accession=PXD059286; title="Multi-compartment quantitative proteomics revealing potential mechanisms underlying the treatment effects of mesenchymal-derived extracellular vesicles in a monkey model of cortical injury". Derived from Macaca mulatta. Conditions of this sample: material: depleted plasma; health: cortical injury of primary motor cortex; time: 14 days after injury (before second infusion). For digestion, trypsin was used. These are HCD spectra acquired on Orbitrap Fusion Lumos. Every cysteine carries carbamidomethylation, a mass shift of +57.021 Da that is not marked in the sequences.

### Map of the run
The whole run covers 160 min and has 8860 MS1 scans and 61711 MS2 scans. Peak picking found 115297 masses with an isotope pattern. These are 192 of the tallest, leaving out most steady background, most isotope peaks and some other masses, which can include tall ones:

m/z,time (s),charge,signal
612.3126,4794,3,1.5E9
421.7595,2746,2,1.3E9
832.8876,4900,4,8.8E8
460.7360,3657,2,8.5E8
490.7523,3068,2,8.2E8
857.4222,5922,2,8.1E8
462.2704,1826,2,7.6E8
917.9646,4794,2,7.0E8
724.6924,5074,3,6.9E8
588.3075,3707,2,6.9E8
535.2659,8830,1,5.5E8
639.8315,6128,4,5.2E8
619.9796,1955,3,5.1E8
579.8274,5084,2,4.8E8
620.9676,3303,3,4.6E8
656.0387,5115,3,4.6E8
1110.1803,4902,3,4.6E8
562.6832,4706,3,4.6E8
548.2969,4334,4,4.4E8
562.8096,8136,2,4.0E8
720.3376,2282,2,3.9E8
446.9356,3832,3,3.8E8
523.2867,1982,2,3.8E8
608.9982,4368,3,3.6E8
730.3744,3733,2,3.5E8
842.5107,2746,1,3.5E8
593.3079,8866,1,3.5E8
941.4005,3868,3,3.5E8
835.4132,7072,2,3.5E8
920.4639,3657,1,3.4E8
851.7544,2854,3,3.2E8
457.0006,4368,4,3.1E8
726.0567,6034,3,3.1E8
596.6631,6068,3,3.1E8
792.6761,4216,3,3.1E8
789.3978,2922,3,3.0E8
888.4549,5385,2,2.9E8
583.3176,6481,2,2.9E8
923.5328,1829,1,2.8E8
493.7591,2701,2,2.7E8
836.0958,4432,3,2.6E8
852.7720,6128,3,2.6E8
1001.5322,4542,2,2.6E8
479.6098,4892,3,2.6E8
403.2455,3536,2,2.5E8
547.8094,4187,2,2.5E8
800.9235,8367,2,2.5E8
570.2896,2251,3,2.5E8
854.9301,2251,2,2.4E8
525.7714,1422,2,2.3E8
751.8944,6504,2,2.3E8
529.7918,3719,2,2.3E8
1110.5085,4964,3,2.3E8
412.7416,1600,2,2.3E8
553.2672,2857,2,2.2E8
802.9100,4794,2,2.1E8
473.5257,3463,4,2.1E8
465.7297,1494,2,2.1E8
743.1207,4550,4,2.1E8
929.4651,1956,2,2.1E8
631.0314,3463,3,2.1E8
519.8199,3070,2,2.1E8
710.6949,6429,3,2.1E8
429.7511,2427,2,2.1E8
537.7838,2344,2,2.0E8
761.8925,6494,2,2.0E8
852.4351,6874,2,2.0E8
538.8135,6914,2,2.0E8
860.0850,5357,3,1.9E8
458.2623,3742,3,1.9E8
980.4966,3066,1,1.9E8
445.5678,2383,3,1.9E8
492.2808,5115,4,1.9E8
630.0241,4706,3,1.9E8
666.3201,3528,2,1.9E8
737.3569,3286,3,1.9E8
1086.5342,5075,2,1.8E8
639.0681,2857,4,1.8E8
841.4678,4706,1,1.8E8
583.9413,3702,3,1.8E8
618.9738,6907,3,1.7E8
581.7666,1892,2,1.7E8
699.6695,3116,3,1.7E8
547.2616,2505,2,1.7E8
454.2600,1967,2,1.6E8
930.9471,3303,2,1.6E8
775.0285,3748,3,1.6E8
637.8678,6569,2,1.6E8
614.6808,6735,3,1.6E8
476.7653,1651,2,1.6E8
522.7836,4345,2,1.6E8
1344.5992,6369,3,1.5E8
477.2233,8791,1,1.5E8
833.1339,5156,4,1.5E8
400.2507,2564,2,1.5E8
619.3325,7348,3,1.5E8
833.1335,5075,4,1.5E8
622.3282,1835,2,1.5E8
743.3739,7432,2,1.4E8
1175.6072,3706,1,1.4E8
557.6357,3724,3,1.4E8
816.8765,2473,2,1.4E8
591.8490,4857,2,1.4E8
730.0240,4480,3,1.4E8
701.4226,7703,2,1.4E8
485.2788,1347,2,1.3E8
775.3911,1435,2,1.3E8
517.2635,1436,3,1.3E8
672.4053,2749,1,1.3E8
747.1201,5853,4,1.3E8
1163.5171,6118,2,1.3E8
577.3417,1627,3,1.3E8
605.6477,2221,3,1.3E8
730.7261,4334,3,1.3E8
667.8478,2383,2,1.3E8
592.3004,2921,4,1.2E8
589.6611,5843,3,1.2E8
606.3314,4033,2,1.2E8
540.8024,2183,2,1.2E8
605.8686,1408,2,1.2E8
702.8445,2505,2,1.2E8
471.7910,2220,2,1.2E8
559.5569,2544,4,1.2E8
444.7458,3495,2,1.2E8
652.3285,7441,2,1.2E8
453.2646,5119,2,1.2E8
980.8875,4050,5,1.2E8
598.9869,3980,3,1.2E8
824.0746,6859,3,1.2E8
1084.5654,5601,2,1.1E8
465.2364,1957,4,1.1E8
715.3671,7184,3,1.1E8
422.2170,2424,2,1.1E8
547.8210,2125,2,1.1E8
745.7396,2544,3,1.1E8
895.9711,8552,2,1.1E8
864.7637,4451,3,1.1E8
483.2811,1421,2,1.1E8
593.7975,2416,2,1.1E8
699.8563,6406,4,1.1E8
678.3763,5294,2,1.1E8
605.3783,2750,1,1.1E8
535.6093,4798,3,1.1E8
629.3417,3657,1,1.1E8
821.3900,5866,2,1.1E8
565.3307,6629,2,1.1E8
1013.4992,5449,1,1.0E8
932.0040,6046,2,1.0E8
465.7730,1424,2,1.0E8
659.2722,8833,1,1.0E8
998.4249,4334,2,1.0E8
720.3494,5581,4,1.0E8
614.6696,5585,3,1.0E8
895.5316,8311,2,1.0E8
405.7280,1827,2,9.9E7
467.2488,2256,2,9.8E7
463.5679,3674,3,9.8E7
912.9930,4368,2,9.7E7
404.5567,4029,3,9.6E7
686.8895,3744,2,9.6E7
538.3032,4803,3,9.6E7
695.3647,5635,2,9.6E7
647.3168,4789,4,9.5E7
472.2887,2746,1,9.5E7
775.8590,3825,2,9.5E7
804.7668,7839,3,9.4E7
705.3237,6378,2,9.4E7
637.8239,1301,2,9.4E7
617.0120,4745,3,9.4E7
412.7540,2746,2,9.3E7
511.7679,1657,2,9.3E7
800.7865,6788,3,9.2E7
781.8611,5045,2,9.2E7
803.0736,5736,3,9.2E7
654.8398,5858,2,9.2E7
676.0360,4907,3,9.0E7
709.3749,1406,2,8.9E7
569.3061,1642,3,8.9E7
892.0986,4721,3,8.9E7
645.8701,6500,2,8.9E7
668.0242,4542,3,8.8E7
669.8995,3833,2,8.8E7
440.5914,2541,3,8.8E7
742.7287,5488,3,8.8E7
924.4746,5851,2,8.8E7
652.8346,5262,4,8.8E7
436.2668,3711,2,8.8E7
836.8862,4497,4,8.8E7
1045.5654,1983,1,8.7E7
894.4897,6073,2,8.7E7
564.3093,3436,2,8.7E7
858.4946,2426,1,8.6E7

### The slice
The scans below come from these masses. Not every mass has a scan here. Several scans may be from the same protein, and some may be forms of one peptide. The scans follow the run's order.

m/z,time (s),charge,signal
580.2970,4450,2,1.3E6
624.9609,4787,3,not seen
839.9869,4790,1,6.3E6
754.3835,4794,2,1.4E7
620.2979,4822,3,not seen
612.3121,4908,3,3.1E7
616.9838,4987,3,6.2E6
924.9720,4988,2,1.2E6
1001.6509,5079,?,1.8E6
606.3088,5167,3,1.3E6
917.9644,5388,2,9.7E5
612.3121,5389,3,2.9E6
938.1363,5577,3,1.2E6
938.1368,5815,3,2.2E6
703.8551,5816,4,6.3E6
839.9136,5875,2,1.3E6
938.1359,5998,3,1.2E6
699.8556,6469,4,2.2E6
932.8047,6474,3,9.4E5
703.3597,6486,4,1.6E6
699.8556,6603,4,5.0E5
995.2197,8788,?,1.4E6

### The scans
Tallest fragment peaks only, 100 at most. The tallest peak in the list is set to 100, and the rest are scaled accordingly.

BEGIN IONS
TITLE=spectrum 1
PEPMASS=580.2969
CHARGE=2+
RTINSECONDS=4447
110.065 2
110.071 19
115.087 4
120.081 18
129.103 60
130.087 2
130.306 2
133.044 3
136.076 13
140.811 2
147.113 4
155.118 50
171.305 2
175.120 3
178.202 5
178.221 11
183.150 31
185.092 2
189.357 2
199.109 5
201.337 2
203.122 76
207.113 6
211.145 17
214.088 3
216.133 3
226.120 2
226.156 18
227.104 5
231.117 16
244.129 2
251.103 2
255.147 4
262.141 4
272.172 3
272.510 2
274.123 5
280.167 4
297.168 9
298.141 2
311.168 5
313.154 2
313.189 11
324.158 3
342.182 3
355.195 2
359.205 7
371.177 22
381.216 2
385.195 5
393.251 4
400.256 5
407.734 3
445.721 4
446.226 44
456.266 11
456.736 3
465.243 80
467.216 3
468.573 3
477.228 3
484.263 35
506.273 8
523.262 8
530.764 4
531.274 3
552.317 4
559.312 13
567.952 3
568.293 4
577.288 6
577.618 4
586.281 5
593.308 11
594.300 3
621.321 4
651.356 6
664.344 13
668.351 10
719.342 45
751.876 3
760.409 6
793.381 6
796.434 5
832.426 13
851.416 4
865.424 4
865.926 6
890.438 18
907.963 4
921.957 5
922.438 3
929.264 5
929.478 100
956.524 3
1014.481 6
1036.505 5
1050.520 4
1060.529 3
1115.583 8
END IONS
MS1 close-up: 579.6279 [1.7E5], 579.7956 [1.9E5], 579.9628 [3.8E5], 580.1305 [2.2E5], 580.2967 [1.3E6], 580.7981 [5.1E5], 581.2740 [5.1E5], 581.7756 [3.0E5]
Peak annotations: 262.141 (y2 +KD), 446.226 (y4 +PS), 559.312 (y5 +L), 719.342 (y6 +C), 832.426 (y7 +I), 929.478 (y8 +P), 465.243 (y8^2), 1060.529 (y9 +M), 530.764 (y9^2), 231.117 (b2 +VM), 244.129 (y2-18), 203.122 (a2), 313.189 (int(PSK)), 371.177 (int(PIC)), 484.263 (int(PICL)), 668.351 (int(PICLPS)), 133.044 (immonium C(cam))
Suggested sequence: VMPICLPSKD (99%)
From: Haptoglobin (HP, H9Z8D4)

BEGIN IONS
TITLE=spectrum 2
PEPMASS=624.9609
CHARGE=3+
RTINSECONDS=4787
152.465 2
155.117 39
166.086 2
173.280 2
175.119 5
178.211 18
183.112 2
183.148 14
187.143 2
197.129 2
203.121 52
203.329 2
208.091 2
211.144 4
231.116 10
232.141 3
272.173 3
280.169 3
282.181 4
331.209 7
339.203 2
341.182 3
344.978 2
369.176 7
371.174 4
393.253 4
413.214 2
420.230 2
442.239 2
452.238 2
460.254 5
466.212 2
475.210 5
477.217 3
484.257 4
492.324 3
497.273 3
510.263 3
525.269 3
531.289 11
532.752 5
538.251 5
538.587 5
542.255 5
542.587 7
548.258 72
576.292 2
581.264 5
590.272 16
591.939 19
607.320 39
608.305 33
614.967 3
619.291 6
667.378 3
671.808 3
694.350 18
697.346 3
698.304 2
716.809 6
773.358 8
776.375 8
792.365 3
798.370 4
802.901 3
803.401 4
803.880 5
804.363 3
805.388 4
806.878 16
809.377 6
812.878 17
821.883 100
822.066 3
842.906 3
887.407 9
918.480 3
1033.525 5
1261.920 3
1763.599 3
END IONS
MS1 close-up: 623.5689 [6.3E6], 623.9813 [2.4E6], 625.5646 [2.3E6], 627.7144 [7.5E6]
Peak annotations: no assignments
Suggested sequence: no reliable match

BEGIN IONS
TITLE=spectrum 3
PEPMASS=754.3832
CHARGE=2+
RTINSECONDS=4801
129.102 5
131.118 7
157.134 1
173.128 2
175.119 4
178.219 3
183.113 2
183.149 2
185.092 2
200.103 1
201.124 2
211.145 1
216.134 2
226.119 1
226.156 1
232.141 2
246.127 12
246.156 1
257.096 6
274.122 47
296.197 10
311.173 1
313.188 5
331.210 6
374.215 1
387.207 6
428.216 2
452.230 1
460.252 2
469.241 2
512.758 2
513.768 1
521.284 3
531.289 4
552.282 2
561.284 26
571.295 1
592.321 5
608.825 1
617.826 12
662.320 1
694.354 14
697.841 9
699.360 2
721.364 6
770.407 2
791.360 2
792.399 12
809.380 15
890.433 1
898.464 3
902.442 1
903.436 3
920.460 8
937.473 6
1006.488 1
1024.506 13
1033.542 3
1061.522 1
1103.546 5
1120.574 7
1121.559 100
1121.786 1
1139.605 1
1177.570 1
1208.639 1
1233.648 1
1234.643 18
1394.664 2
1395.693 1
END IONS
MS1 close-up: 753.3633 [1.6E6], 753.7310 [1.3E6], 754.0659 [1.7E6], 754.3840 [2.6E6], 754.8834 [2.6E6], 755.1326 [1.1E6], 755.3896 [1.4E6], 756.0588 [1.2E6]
Peak annotations: 175.119 (y1 +R), 232.141 (y2 +G), 331.210 (y3 +V), 460.252 (y4 +E), 531.289 (y5 +A), 694.354 (y6 +Y), 809.380 (y7 +D), 937.473 (y8 +K), 469.241 (y8^2), 1024.506 (y9 +S), 512.758 (y9^2), 1121.559 (y10 +P), 561.284 (y10^2), 1234.643 (y11 +L), 617.826 (y11^2), 1394.664 (y12 +C), 697.841 (y12^2), 274.122 (b2 +IC), 387.207 (b3 +L), 571.295 (b5 +PS), 1006.488 (y9-18), 1103.546 (y10-18), 552.282 (y10-18^2), 608.825 (y11-18^2), 246.127 (a2), 183.149 (int(LP-28)), 185.092 (int(PS)), 211.145 (int(LP)), 216.134 (int(SK)), 313.188 (int(PSK)), 428.216 (int(PSKD)), 662.320 (int(PSKDYA))
Suggested sequence: ICLPSKDYAEVGR (99%)
From: Haptoglobin (HP, H9Z8D4)

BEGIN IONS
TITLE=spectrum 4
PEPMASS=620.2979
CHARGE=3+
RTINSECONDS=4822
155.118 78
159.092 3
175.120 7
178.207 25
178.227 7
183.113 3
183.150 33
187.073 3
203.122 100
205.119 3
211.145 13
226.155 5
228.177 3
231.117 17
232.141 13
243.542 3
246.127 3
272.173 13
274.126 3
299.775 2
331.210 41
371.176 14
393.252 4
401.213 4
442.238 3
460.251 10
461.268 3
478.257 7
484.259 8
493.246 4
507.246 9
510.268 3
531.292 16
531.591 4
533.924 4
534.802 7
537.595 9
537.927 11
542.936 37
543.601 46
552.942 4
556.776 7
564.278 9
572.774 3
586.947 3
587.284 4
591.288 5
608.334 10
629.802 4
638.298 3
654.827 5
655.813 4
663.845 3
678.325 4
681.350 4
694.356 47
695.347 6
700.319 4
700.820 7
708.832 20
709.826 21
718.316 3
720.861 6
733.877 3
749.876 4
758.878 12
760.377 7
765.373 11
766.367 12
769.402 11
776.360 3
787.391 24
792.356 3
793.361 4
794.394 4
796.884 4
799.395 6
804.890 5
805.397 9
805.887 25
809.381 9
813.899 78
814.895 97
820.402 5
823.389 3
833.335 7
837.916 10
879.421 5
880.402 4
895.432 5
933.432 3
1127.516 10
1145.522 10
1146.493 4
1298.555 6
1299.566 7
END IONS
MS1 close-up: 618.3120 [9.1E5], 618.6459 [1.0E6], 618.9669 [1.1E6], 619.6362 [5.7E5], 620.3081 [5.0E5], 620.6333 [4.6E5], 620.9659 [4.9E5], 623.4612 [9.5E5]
Compared with scan 3, this peptide measures about 351.12 Da heavier. Recurring here: scan 3's y1, y2, y3, y4, y5 and y6.
Peak annotations: 175.120 (y1 +R), 232.141 (y2 +G), 331.210 (y3 +V), 460.251 (y4 +E), 531.292 (y5 +A), 694.356 (y6 +Y), 833.335 (y7 +D[Cation:Al]), 1145.522 (y10 +PSK), 629.802 (y11^2 +L), 709.826 (y12^2 +C), 766.367 (y13^2 +I), 814.895 (y14^2 +P), 543.601 (y14^3), 880.402 (y15^2 +M), 231.117 (b2 +VM), 700.319 (b12^2), 442.238 (y4-18), 1127.516 (y10-18), 700.820 (y12-18^2), 805.887 (y14-18^2), 203.122 (a2), 371.176 (int(PIC)), 484.259 (int(PICL))
Suggested sequence: VMPICLPSKDYAEVGR + an aluminium ion in place of three protons (+23.958 Da) (site open) (90%)
From: Haptoglobin (HP, H9Z8D4)

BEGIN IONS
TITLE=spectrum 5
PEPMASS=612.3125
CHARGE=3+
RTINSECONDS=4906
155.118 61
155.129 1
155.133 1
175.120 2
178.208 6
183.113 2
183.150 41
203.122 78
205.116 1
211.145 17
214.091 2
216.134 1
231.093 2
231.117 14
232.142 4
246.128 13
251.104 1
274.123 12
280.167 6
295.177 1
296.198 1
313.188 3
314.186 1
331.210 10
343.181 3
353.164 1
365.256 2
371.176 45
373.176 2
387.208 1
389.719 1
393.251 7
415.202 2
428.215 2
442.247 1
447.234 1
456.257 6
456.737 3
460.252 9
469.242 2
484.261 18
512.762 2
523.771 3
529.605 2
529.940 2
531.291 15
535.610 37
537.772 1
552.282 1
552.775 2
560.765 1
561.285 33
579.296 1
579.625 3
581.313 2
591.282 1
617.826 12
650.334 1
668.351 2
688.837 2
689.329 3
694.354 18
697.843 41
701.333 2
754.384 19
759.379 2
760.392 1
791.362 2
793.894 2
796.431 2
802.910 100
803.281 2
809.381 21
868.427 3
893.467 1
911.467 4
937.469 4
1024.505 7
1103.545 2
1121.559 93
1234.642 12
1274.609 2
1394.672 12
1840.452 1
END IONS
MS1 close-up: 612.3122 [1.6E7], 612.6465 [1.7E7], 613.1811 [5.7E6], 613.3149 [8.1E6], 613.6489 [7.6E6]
Compared with scan 4, this peptide measures about 23.96 Da lighter. The peaks in common include that scan's b2, y1, y2, y3, y4, y5 and y6. Moved by the same mass, divided by the ion's charge: scan 4's y7 to 809.381, y10 to 1121.559, y11^2 to 617.826, y12^2 to 697.843, y13^2 to 754.384.
Peak annotations: 175.120 (y1 +R), 232.142 (y2 +G), 331.210 (y3 +V), 460.252 (y4 +E), 531.291 (y5 +A), 694.354 (y6 +Y), 809.381 (y7 +D), 937.469 (y8 +K), 469.242 (y8^2), 1024.505 (y9 +S), 512.762 (y9^2), 1121.559 (y10 +P), 561.285 (y10^2), 1234.642 (y11 +L), 617.826 (y11^2), 1394.672 (y12 +C), 697.843 (y12^2), 754.384 (y13^2 +I), 802.910 (y14^2 +P), 535.610 (y14^3), 868.427 (y15^2 +M), 231.117 (b2 +VM), 314.186 (y3-17), 1103.545 (y10-18), 552.282 (y10-18^2), 552.775 (y10-17^2), 688.837 (y12-18^2), 689.329 (y12-17^2), 203.122 (a2), 183.150 (int(PI-28)), 211.145 (int(PI)), 216.134 (int(SK)), 246.128 (int(IC-28)), 274.123 (int(IC)), 295.177 (int(PSK-18)), 313.188 (int(PSK)), 371.176 (int(PIC)), 387.208 (int(ICL)), 428.215 (int(PSKD)), 484.261 (int(PICL)), 581.313 (int(PICLP)), 591.282 (int(PSKDY))
Suggested sequence: VMPICLPSKDYAEVGR (99%)
From: Haptoglobin (HP, H9Z8D4)

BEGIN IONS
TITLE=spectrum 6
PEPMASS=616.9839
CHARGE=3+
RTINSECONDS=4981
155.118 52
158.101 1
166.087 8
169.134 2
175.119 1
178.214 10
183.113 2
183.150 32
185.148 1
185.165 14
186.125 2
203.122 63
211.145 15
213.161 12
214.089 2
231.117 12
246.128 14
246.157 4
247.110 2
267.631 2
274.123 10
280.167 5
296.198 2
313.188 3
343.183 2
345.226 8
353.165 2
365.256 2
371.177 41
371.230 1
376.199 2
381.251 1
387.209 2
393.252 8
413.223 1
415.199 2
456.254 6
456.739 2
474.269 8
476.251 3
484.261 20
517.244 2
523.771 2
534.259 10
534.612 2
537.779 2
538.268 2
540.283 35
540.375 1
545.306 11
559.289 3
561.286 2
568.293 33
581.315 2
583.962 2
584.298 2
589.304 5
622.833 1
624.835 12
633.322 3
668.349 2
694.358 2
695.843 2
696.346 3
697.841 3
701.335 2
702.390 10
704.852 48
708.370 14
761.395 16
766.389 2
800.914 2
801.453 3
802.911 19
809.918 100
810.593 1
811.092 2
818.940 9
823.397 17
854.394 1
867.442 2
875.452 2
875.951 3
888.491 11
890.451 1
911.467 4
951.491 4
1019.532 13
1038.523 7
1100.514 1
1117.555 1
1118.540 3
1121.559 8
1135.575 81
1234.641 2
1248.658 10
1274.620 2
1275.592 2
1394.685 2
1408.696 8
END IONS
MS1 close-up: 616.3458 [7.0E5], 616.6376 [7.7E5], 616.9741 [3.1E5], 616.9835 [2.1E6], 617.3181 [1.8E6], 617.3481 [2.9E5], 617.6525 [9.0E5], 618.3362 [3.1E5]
Against scan 5, this peptide measures about 14.01 Da heavier. The peaks in common include that scan's b2. Moved by the same mass: that scan's y2 to 246.157, y3 to 345.226, y4 to 474.269, y5 to 545.306, y6 to 708.370.
Peak annotations: 246.157 (y2 +GR[Methyl]), 345.226 (y3 +V), 474.269 (y4 +E), 545.306 (y5 +A), 708.370 (y6 +Y), 823.397 (y7 +D), 951.491 (y8 +K), 476.251 (y8^2), 1038.523 (y9 +S), 1135.575 (y10 +P), 568.293 (y10^2), 1248.658 (y11 +L), 624.835 (y11^2), 1408.696 (y12 +C), 704.852 (y12^2), 761.395 (y13^2 +I), 809.918 (y14^2 +P), 540.283 (y14^3), 583.962 (y15^3 +M), 231.117 (b2 +VM), 456.254 (y4-18), 1117.555 (y10-18), 1118.540 (y10-17), 559.289 (y10-18^2), 695.843 (y12-18^2), 800.914 (y14-18^2), 203.122 (a2), 183.150 (int(PI-28)), 211.145 (int(PI)), 246.128 (int(IC-28)), 274.123 (int(IC)), 313.188 (int(PSK)), 371.177 (int(PIC)), 387.209 (int(ICL)), 484.261 (int(PICL)), 581.315 (int(PICLP)), 668.349 (int(PICLPS)), 584.298 (y15^3 13C)
Suggested sequence: VMPICLPSKDYAEVGR[Methyl] (65%)
From: Haptoglobin (HP, H9Z8D4), if the peptide is right

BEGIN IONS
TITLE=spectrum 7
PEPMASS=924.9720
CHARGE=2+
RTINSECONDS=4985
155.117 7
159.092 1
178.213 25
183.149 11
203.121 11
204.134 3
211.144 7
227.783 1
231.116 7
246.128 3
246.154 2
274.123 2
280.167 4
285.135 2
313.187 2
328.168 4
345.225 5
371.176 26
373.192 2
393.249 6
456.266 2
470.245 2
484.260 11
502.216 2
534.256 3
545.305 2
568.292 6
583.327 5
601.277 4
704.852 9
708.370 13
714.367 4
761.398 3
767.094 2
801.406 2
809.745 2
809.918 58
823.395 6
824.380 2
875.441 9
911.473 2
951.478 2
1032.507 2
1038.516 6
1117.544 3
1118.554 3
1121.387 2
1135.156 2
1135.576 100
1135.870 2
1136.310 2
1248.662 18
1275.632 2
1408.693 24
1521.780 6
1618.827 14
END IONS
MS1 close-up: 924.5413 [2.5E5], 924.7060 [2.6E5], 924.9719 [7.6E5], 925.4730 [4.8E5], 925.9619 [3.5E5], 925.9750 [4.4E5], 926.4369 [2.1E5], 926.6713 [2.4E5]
Compared with scan 5, this peptide measures about 14.01 Da heavier. Shared peaks include that scan's b2. Shifted by that mass: that scan's y2 to 246.154, y3 to 345.225, y5 to 545.305, y6 to 708.370, y7 to 823.395.
Peak annotations: 246.154 (y2 +GR[Methyl]), 345.225 (y3 +V), 545.305 (y5 +AE), 708.370 (y6 +Y), 823.395 (y7 +D), 951.478 (y8 +K), 1038.516 (y9 +S), 1135.576 (y10 +P), 568.292 (y10^2), 1248.662 (y11 +L), 1408.693 (y12 +C), 704.852 (y12^2), 1521.780 (y13 +I), 761.398 (y13^2), 1618.827 (y14 +P), 809.918 (y14^2), 875.441 (y15^2 +M), 231.116 (b2 +VM), 328.168 (b3 +P), 601.277 (b5 +IC), 714.367 (b6 +L), 1118.554 (y10-17), 801.406 (y14-17^2), 203.121 (a2), 183.149 (int(PI-28)), 211.144 (int(PI)), 246.128 (int(IC-28)), 274.123 (int(IC)), 313.187 (int(PSK)), 371.176 (int(PIC)), 484.260 (int(PICL)), 502.216 (int(MPIC))
Suggested sequence: VMPICLPSKDYAEVGR[Methyl] (85%)
From: Haptoglobin (HP, H9Z8D4)

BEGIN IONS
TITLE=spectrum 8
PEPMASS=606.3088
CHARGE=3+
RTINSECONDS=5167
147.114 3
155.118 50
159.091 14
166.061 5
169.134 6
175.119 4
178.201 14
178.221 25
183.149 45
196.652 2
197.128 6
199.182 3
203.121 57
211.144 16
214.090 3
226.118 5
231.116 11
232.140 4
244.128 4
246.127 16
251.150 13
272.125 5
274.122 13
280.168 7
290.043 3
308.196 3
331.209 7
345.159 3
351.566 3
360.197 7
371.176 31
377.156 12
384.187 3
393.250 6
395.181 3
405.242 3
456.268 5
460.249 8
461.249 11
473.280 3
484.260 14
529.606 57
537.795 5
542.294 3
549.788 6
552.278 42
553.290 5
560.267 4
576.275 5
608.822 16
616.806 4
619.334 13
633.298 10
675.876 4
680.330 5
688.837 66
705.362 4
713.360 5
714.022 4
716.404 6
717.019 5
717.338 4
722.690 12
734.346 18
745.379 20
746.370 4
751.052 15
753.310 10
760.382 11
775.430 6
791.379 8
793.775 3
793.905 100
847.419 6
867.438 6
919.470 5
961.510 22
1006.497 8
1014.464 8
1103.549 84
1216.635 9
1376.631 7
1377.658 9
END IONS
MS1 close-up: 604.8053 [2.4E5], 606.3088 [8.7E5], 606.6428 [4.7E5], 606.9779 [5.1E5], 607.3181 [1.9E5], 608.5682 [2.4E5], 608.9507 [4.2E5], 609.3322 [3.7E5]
Relative to scan 5, this peptide measures about 18.01 Da lighter. Shared peaks include scan 5's b2, y1, y2, y3 and y4. Shifted by that mass, divided by the ion's charge: that scan's y8 to 919.470, y9 to 1006.497, y10 to 1103.549, y10^2 to 552.278, y11 to 1216.635.
Peak annotations: 175.119 (y1 +R), 232.140 (y2 +G), 331.209 (y3 +V), 460.249 (y4 +E), 919.470 (y8), 1006.497 (y9 +S), 1103.549 (y10 +P), 552.278 (y10^2), 1216.635 (y11 +L), 608.822 (y11^2), 688.837 (y12^2 +C), 745.379 (y13^2 +I), 793.905 (y14^2 +P), 529.606 (y14^3), 231.116 (b2 +VM), 203.121 (a2), 183.149 (int(PI-28)), 211.144 (int(PI)), 226.118 (int(KD[Dehydrated])), 246.127 (int(IC-28)), 274.122 (int(IC)), 371.176 (int(PIC)), 484.260 (int(PICL))
Suggested sequence: VMPICLPSKD[Dehydrated]YAEVGR (85%)
From: Haptoglobin (HP, H9Z8D4)

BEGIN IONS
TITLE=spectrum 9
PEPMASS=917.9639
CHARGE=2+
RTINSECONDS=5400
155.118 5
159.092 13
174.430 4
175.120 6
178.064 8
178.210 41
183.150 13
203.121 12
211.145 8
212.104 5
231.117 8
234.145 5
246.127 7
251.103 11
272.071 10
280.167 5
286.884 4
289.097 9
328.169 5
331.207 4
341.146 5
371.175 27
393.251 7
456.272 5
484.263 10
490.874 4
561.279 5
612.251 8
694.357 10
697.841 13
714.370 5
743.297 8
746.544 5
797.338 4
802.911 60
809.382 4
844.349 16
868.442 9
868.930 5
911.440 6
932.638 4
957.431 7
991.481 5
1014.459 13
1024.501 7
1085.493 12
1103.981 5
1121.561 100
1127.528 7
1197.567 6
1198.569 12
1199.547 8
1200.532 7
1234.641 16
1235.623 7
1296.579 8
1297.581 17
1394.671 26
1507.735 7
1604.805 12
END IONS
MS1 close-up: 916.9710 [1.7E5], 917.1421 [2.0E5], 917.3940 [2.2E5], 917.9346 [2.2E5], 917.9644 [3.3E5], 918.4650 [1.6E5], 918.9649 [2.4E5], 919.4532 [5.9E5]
Same neutral mass as scan 5, at another charge, but 8 min later. Recurring here: scan 5's y9, y10, y10^2, y11, y12, y12^2, y14^2 and y15^2.
Peak annotations: 175.120 (y1 +R), 331.207 (y3 +VG), 694.357 (y6 +YAE), 809.382 (y7 +D), 1024.501 (y9 +SK), 1121.561 (y10 +P), 561.279 (y10^2), 1234.641 (y11 +L), 1394.671 (y12 +C), 697.841 (y12^2), 1507.735 (y13 +I), 1604.805 (y14 +P), 802.911 (y14^2), 868.442 (y15^2 +M), 231.117 (b2 +VM), 328.169 (b3 +P), 714.370 (b6 +ICL), 203.121 (a2), 183.150 (int(PI-28)), 211.145 (int(PI)), 371.175 (int(PIC)), 484.263 (int(PICL))
Suggested sequence: VMPICLPSKDYAEVGR (99%)
From: Haptoglobin (HP, H9Z8D4)

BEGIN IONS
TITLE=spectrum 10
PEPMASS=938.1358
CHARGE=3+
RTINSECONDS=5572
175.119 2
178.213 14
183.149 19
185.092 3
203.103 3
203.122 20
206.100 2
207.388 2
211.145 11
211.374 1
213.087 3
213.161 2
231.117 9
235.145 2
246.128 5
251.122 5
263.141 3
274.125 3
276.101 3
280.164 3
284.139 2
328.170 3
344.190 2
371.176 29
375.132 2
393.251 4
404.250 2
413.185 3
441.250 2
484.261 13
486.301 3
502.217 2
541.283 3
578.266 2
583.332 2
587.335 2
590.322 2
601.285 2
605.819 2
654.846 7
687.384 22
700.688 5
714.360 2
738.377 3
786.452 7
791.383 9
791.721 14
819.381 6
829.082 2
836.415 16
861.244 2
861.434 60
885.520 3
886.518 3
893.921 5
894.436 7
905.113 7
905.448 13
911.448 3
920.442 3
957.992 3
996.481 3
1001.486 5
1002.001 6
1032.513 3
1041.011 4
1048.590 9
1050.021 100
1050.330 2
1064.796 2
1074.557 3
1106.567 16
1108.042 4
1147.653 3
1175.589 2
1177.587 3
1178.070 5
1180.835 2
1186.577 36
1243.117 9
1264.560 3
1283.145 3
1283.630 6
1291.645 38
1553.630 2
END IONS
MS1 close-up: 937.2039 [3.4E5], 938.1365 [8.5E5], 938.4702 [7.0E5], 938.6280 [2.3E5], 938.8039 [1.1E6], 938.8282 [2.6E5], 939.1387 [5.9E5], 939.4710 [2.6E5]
Compared with scan 5, the neutral mass is about 977.47 Da heavier. Shared peaks include that scan's b2 and y1. Shifted by that mass, divided by the ion's charge: that scan's y8^2 to 957.992 (y17^2 here), y9^2 to 1001.486 (y18^2 here), y10^2 to 1050.021 (y19^2 here), y11^2 to 1106.567 (y20^2 here), y12^2 to 1186.577 (y21^2 here).
Peak annotations: 175.119 (y1 +R), 578.266 (y5), 996.481 (y9), 654.846 (y12^2 +VGR), 836.415 (y15^2 +YAE), 893.921 (y16^2 +D), 957.992 (y17^2 +K), 1001.486 (y18^2 +S), 1050.021 (y19^2 +P), 1106.567 (y20^2 +L), 1186.577 (y21^2 +C), 1243.117 (y22^2 +I), 829.082 (y22^3), 1291.645 (y23^2 +P), 861.434 (y23^3), 905.113 (y24^3 +M), 231.117 (b2 +VM), 328.170 (b3 +P), 441.250 (b4 +I), 601.285 (b5 +C), 714.360 (b6 +L), 1041.011 (y19-18^2), 1177.587 (y21-18^2), 1178.070 (y21-17^2), 1283.145 (y23-17^2), 203.122 (a2), 183.149 (int(PI-28)), 185.092 (int(PS)), 211.145 (int(PI)), 235.145 (int(YV-28)), 246.128 (int(IC-28)), 263.141 (int(YV)), 274.125 (int(IC)), 371.176 (int(PIC)), 484.261 (int(PICL)), 502.217 (int(MPIC)), 905.448 (y24^3 13C)
Suggested sequence: VMPICLPSKDYAEVGRVGYVSGW[Oxidation]GR (70%)
From: Haptoglobin (HP, H9Z8D4), if the peptide is right

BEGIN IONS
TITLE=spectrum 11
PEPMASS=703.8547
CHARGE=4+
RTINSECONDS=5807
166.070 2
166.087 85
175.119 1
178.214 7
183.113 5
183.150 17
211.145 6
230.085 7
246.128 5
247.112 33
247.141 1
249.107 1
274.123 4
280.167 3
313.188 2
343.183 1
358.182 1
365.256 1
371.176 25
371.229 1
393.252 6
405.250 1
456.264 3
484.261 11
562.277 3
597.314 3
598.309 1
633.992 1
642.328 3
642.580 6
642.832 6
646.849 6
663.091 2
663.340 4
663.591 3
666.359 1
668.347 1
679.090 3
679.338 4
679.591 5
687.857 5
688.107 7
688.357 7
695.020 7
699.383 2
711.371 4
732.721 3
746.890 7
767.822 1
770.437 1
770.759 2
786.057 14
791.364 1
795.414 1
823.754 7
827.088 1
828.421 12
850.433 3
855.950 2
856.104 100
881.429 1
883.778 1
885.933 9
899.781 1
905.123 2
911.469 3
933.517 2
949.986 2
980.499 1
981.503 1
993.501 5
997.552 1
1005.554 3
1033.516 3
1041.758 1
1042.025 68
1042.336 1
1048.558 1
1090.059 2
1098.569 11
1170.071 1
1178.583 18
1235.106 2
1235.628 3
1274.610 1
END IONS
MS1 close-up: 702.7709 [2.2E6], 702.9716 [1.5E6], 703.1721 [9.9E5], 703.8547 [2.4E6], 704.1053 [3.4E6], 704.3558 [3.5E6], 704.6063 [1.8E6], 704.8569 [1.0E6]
Peak annotations: 175.119 (y1 +R), 562.277 (y5), 881.429 (y8 +GYV), 980.499 (y9 +V), 597.314 (y11^2 +GR), 646.849 (y12^2 +V), 711.371 (y13^2 +E), 746.890 (y14^2 +A), 828.421 (y15^2 +Y), 885.933 (y16^2 +D), 949.986 (y17^2 +K), 993.501 (y18^2 +S), 1042.025 (y19^2 +P), 695.020 (y19^3), 1098.569 (y20^2 +L), 732.721 (y20^3), 1178.583 (y21^2 +C), 786.057 (y21^3), 823.754 (y22^3 +I), 856.104 (y23^3 +P), 642.328 (y23^4), 905.123 (y24^3 +M[Oxidation]), 679.090 (y24^4), 247.112 (b2 +VM[Oxidation]), 1033.516 (y19-17^2), 1090.059 (y20-17^2), 1170.071 (y21-17^2), 183.113 (b2-64), 280.167 (b3-64), 393.252 (b4-64), 687.857 (parent-64^4), 183.150 (int(PI-28)), 211.145 (int(PI)), 246.128 (int(IC-28)), 274.123 (int(IC)), 313.188 (int(PSK)), 358.182 (int(M[Oxidation]PI)), 371.176 (int(PIC)), 484.261 (int(PICL)), 668.347 (int(PICLPS)), 642.580 (y23^4 13C), 642.832 (y23^4 13C2), 679.338 (y24^4 13C), 679.591 (y24^4 13C2), 688.107 (parent-64^4 13C), 688.357 (parent-64^4 13C2), 981.503 (y9 13C)
Suggested sequence: VM[Oxidation]PICLPSKDYAEVGRVGYVSGWGR (99%)
From: Haptoglobin (HP, H9Z8D4)

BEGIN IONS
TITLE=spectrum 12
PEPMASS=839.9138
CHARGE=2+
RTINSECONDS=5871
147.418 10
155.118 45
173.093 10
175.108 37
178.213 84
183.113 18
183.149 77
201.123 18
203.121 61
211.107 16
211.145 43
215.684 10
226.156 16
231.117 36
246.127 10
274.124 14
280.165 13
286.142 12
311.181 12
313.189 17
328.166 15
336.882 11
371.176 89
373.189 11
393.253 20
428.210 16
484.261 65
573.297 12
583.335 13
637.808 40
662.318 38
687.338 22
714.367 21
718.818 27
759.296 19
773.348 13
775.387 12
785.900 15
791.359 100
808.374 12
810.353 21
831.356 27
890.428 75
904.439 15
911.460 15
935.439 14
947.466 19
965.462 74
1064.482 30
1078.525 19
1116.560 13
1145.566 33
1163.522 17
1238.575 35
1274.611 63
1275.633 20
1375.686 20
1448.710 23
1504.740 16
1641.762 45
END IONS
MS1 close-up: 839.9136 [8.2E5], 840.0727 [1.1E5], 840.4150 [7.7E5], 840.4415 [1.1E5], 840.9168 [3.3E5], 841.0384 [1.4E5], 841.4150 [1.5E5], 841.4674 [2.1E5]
Relative to scan 9, this peptide measures about 156.10 Da lighter. Recurring here: that scan's b2, b3 and b6. Moved by the same mass: scan 9's y3 to 175.108 (y2 here), y10 to 965.462 (y9 here), y11 to 1078.525 (y10 here), y12 to 1238.575 (y11 here), y14 to 1448.710 (y13 here).
Peak annotations: 175.108 (y2 +VG), 965.462 (y9), 1078.525 (y10 +L), 1238.575 (y11 +C), 1448.710 (y13 +PI), 231.117 (b2 +VM), 328.166 (b3 +P), 714.367 (b6 +ICL), 1375.686 (b12), 1504.740 (b13 +E), 286.142 (y3-18), 203.121 (a2), 313.189 (int(PSK)), 371.176 (int(PIC)), 484.261 (int(PICL)), 662.318 (int(PSKDYA))
Suggested sequence: VMPICLPSKDYAEVG (99%)
From: Haptoglobin (HP, H9Z8D4)

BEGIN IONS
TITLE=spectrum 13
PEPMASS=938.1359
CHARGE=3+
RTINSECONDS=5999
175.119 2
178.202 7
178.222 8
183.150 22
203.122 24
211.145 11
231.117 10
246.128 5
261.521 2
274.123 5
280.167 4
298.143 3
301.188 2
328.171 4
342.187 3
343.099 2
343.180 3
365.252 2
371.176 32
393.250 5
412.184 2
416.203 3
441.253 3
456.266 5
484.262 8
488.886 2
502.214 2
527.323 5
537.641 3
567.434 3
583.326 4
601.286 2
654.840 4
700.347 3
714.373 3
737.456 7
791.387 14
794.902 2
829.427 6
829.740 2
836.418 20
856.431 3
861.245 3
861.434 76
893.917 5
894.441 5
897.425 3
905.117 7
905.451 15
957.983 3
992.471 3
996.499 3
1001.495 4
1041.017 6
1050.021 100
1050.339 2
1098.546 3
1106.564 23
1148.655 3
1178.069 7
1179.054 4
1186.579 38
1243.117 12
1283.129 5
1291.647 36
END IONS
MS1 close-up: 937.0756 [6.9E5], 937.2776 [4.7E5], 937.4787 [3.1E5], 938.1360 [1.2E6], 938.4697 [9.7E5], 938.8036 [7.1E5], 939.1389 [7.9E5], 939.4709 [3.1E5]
Relative to scan 5, this peptide measures about 977.47 Da heavier. Shared peaks include that scan's b2 and y1. Moved by the same mass, divided by the ion's charge: that scan's y8^2 to 957.983 (y17^2 here), y9^2 to 1001.495 (y18^2 here), y10^2 to 1050.021 (y19^2 here), y11^2 to 1106.564 (y20^2 here), y12^2 to 1186.579 (y21^2 here).
Peak annotations: 175.119 (y1 +R), 897.425 (y8), 996.499 (y9 +V), 654.840 (y12^2 +VGR), 836.418 (y15^2 +YAE), 957.983 (y17^2 +KD), 1001.495 (y18^2 +S), 1050.021 (y19^2 +P), 1106.564 (y20^2 +L), 1186.579 (y21^2 +C), 1243.117 (y22^2 +I), 1291.647 (y23^2 +P), 861.434 (y23^3), 905.117 (y24^3 +M), 231.117 (b2 +VM), 328.171 (b3 +P), 441.253 (b4 +I), 601.286 (b5 +C), 714.373 (b6 +L), 416.203 (y3-18), 1041.017 (y19-18^2), 1178.069 (y21-17^2), 1283.129 (y23-17^2), 203.122 (a2), 183.150 (int(PI-28)), 211.145 (int(PI)), 246.128 (int(IC-28)), 274.123 (int(IC)), 342.187 (int(MPI)), 371.176 (int(PIC)), 484.262 (int(PICL)), 502.214 (int(MPIC)), 905.451 (y24^3 13C)
Suggested sequence: VMPICLPSKDYAEVGRVGYVSGW[Oxidation]GR (65%)
From: Haptoglobin (HP, H9Z8D4), if the peptide is right

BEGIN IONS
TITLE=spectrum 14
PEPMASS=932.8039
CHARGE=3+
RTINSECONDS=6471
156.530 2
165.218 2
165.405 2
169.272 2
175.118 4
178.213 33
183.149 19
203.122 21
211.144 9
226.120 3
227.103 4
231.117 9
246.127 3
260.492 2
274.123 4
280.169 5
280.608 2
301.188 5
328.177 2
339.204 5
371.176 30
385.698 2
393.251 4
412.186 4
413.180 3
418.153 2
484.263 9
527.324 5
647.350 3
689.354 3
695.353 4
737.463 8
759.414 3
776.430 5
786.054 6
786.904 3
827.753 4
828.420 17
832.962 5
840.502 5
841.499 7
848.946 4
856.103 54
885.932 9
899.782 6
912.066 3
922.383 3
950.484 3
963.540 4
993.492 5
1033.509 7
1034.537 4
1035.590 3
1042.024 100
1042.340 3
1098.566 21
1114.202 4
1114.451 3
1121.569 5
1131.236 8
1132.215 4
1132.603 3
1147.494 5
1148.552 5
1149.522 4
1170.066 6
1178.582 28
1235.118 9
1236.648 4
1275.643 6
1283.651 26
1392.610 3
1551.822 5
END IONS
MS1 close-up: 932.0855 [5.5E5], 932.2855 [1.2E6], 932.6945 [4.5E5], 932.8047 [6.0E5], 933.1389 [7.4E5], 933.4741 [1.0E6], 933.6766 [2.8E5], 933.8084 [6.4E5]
Relative to scan 11, the neutral mass is about 16.00 Da lighter. The peaks in common include that scan's y1, y15^2, y16^2, y18^2, y19^2, y20^2, y21^2 and y23^3. Moved by the same mass, divided by the ion's charge: scan 11's b2 to 231.117, y24^3 to 899.782.
Peak annotations: 175.118 (y1 +R), 828.420 (y15^2), 885.932 (y16^2 +D), 993.492 (y18^2 +SK), 1042.024 (y19^2 +P), 1098.566 (y20^2 +L), 1178.582 (y21^2 +C), 1235.118 (y22^2 +I), 1283.651 (y23^2 +P), 856.103 (y23^3), 899.782 (y24^3 +M), 231.117 (b2 +VM), 1033.509 (y19-17^2), 1170.066 (y21-17^2), 203.122 (a2), 183.149 (int(PI-28)), 211.144 (int(PI)), 246.127 (int(IC-28)), 274.123 (int(IC)), 371.176 (int(PIC)), 484.263 (int(PICL))
Suggested sequence: VMPICLPSKDYAEVGRVGYVSGWGR (90%)
From: Haptoglobin (HP, H9Z8D4)

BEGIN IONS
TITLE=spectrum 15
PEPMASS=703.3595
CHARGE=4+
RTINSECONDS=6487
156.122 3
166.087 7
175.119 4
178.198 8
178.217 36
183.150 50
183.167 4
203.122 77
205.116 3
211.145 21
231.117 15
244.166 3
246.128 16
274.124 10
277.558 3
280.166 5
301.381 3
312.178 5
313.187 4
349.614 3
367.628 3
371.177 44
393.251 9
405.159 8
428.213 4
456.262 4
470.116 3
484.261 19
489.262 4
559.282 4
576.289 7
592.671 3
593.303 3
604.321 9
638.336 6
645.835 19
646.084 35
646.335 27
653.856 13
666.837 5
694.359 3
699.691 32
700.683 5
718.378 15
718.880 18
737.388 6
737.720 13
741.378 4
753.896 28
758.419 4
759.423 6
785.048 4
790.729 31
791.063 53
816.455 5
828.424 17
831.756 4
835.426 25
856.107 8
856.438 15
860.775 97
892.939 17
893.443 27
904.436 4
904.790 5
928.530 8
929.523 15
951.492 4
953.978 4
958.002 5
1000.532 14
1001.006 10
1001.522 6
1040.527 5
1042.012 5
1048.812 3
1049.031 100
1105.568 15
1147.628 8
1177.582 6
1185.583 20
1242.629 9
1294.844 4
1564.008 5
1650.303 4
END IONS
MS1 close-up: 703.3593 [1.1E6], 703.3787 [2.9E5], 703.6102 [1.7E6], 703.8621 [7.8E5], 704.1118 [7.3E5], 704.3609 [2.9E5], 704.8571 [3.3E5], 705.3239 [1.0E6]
Peak annotations: 489.262 (y4), 576.289 (y5 +S), 604.321 (y11^2), 653.856 (y12^2 +V), 718.378 (y13^2 +E), 753.896 (y14^2 +A), 835.426 (y15^2 +Y), 892.939 (y16^2 +D), 1049.031 (y19^2 +PSK), 699.691 (y19^3), 1105.568 (y20^2 +L), 737.388 (y20^3), 1185.583 (y21^2 +C), 790.729 (y21^3), 828.424 (y22^3 +I), 860.775 (y23^3 +P), 645.835 (y23^4), 231.117 (b2 +VM), 1040.527 (y19-17^2), 203.122 (a2), 183.150 (int(PI-28)), 211.145 (int(PI)), 246.128 (int(IC-28)), 274.124 (int(IC)), 313.187 (int(PSK)), 371.177 (int(PIC)), 428.213 (int(PSKD)), 484.261 (int(PICL)), 646.084 (y23^4 13C), 646.335 (y23^4 13C2), 718.880 (y13^2 13C), 737.720 (y20^3 13C), 791.063 (y21^3 13C), 893.443 (y16^2 13C)
Suggested sequence: VMPICLPSKDYAEVGRVGYVSGWGR[Methyl] (35%); alternatively VMPICLPSKDYAEVGR[Methyl]VGYVSGWGR (25%)
The doubt is over which residue is modified.
From: Haptoglobin (HP, H9Z8D4), if the peptide is right

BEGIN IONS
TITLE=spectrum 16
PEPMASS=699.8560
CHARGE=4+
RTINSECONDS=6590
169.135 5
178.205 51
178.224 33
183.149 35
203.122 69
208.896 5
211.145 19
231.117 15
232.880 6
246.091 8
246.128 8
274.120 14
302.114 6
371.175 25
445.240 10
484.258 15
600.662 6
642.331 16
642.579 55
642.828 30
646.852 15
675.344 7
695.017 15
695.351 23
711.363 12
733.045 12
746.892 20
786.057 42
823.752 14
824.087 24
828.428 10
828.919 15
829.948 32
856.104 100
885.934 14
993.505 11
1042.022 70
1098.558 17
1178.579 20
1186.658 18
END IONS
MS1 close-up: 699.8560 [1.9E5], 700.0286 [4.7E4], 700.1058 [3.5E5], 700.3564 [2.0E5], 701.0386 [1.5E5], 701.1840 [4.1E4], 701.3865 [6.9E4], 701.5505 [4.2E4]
Same neutral mass as scan 14, in a different charge state, but 2 min later. Recurring here: scan 14's b2, y15^2, y16^2, y18^2, y19^2, y20^2, y21^2 and y23^3.
Peak annotations: 646.852 (y12^2), 711.363 (y13^2 +E), 746.892 (y14^2 +A), 828.428 (y15^2 +Y), 885.934 (y16^2 +D), 993.505 (y18^2 +SK), 1042.022 (y19^2 +P), 695.017 (y19^3), 1098.558 (y20^2 +L), 1178.579 (y21^2 +C), 786.057 (y21^3), 823.752 (y22^3 +I), 856.104 (y23^3 +P), 642.331 (y23^4), 231.117 (b2 +VM), 203.122 (a2), 695.351 (parent-18^4), 183.149 (int(PI-28)), 211.145 (int(PI)), 371.175 (int(PIC)), 484.258 (int(PICL)), 824.087 (y22^3 13C)
Suggested sequence: VMPICLPSKDYAEVGRVGYVSGWGR (90%)
From: Haptoglobin (HP, H9Z8D4)

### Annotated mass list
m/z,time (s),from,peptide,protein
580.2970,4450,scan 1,VMPICLPSKD,Haptoglobin (H9Z8D4)
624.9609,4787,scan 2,not assigned,-
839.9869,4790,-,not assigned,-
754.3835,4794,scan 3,ICLPSKDYAEVGR,Haptoglobin (H9Z8D4)
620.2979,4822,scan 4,VMPICLPSKDYAEVGR with an aluminium ion in place of three protons (+23.958 Da) (unlocalised),Haptoglobin (H9Z8D4)
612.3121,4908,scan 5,VMPICLPSKDYAEVGR,Haptoglobin (H9Z8D4)
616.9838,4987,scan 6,VMPICLPSKDYAEVGR[Methyl] (uncertain),"Haptoglobin (H9Z8D4), if the peptide is right"
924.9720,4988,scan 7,VMPICLPSKDYAEVGR[Methyl],Haptoglobin (H9Z8D4)
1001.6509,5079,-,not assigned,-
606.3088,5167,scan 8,VMPICLPSKD[Dehydrated]YAEVGR,Haptoglobin (H9Z8D4)
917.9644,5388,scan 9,VMPICLPSKDYAEVGR,Haptoglobin (H9Z8D4)
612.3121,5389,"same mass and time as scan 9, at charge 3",VMPICLPSKDYAEVGR,Haptoglobin (H9Z8D4)
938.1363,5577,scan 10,VMPICLPSKDYAEVGRVGYVSGW[Oxidation]GR (uncertain),"Haptoglobin (H9Z8D4), if the peptide is right"
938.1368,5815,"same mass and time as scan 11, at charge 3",VM[Oxidation]PICLPSKDYAEVGRVGYVSGWGR,Haptoglobin (H9Z8D4)
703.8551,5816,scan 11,VM[Oxidation]PICLPSKDYAEVGRVGYVSGWGR,Haptoglobin (H9Z8D4)
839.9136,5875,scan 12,VMPICLPSKDYAEVG,Haptoglobin (H9Z8D4)
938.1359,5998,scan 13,VMPICLPSKDYAEVGRVGYVSGW[Oxidation]GR (uncertain),"Haptoglobin (H9Z8D4), if the peptide is right"
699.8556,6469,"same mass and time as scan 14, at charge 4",VMPICLPSKDYAEVGRVGYVSGWGR,Haptoglobin (H9Z8D4)
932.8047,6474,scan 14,VMPICLPSKDYAEVGRVGYVSGWGR,Haptoglobin (H9Z8D4)
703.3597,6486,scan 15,VMPICLPSKDYAEVGRVGYVSGWGR[Methyl] (only a guess),"Haptoglobin (H9Z8D4), if the peptide is right"
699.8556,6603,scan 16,VMPICLPSKDYAEVGRVGYVSGWGR,Haptoglobin (H9Z8D4)
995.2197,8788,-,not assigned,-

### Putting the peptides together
- Scans 1, 3, 4, 5, 7, 8, 9, 11, 12, 14 and 16: 5 peptides of Haptoglobin (HP, H9Z8D4). These scans cover residues 203-227 of its 347 residues. Scans 6, 10, 13 and 15 may belong here too.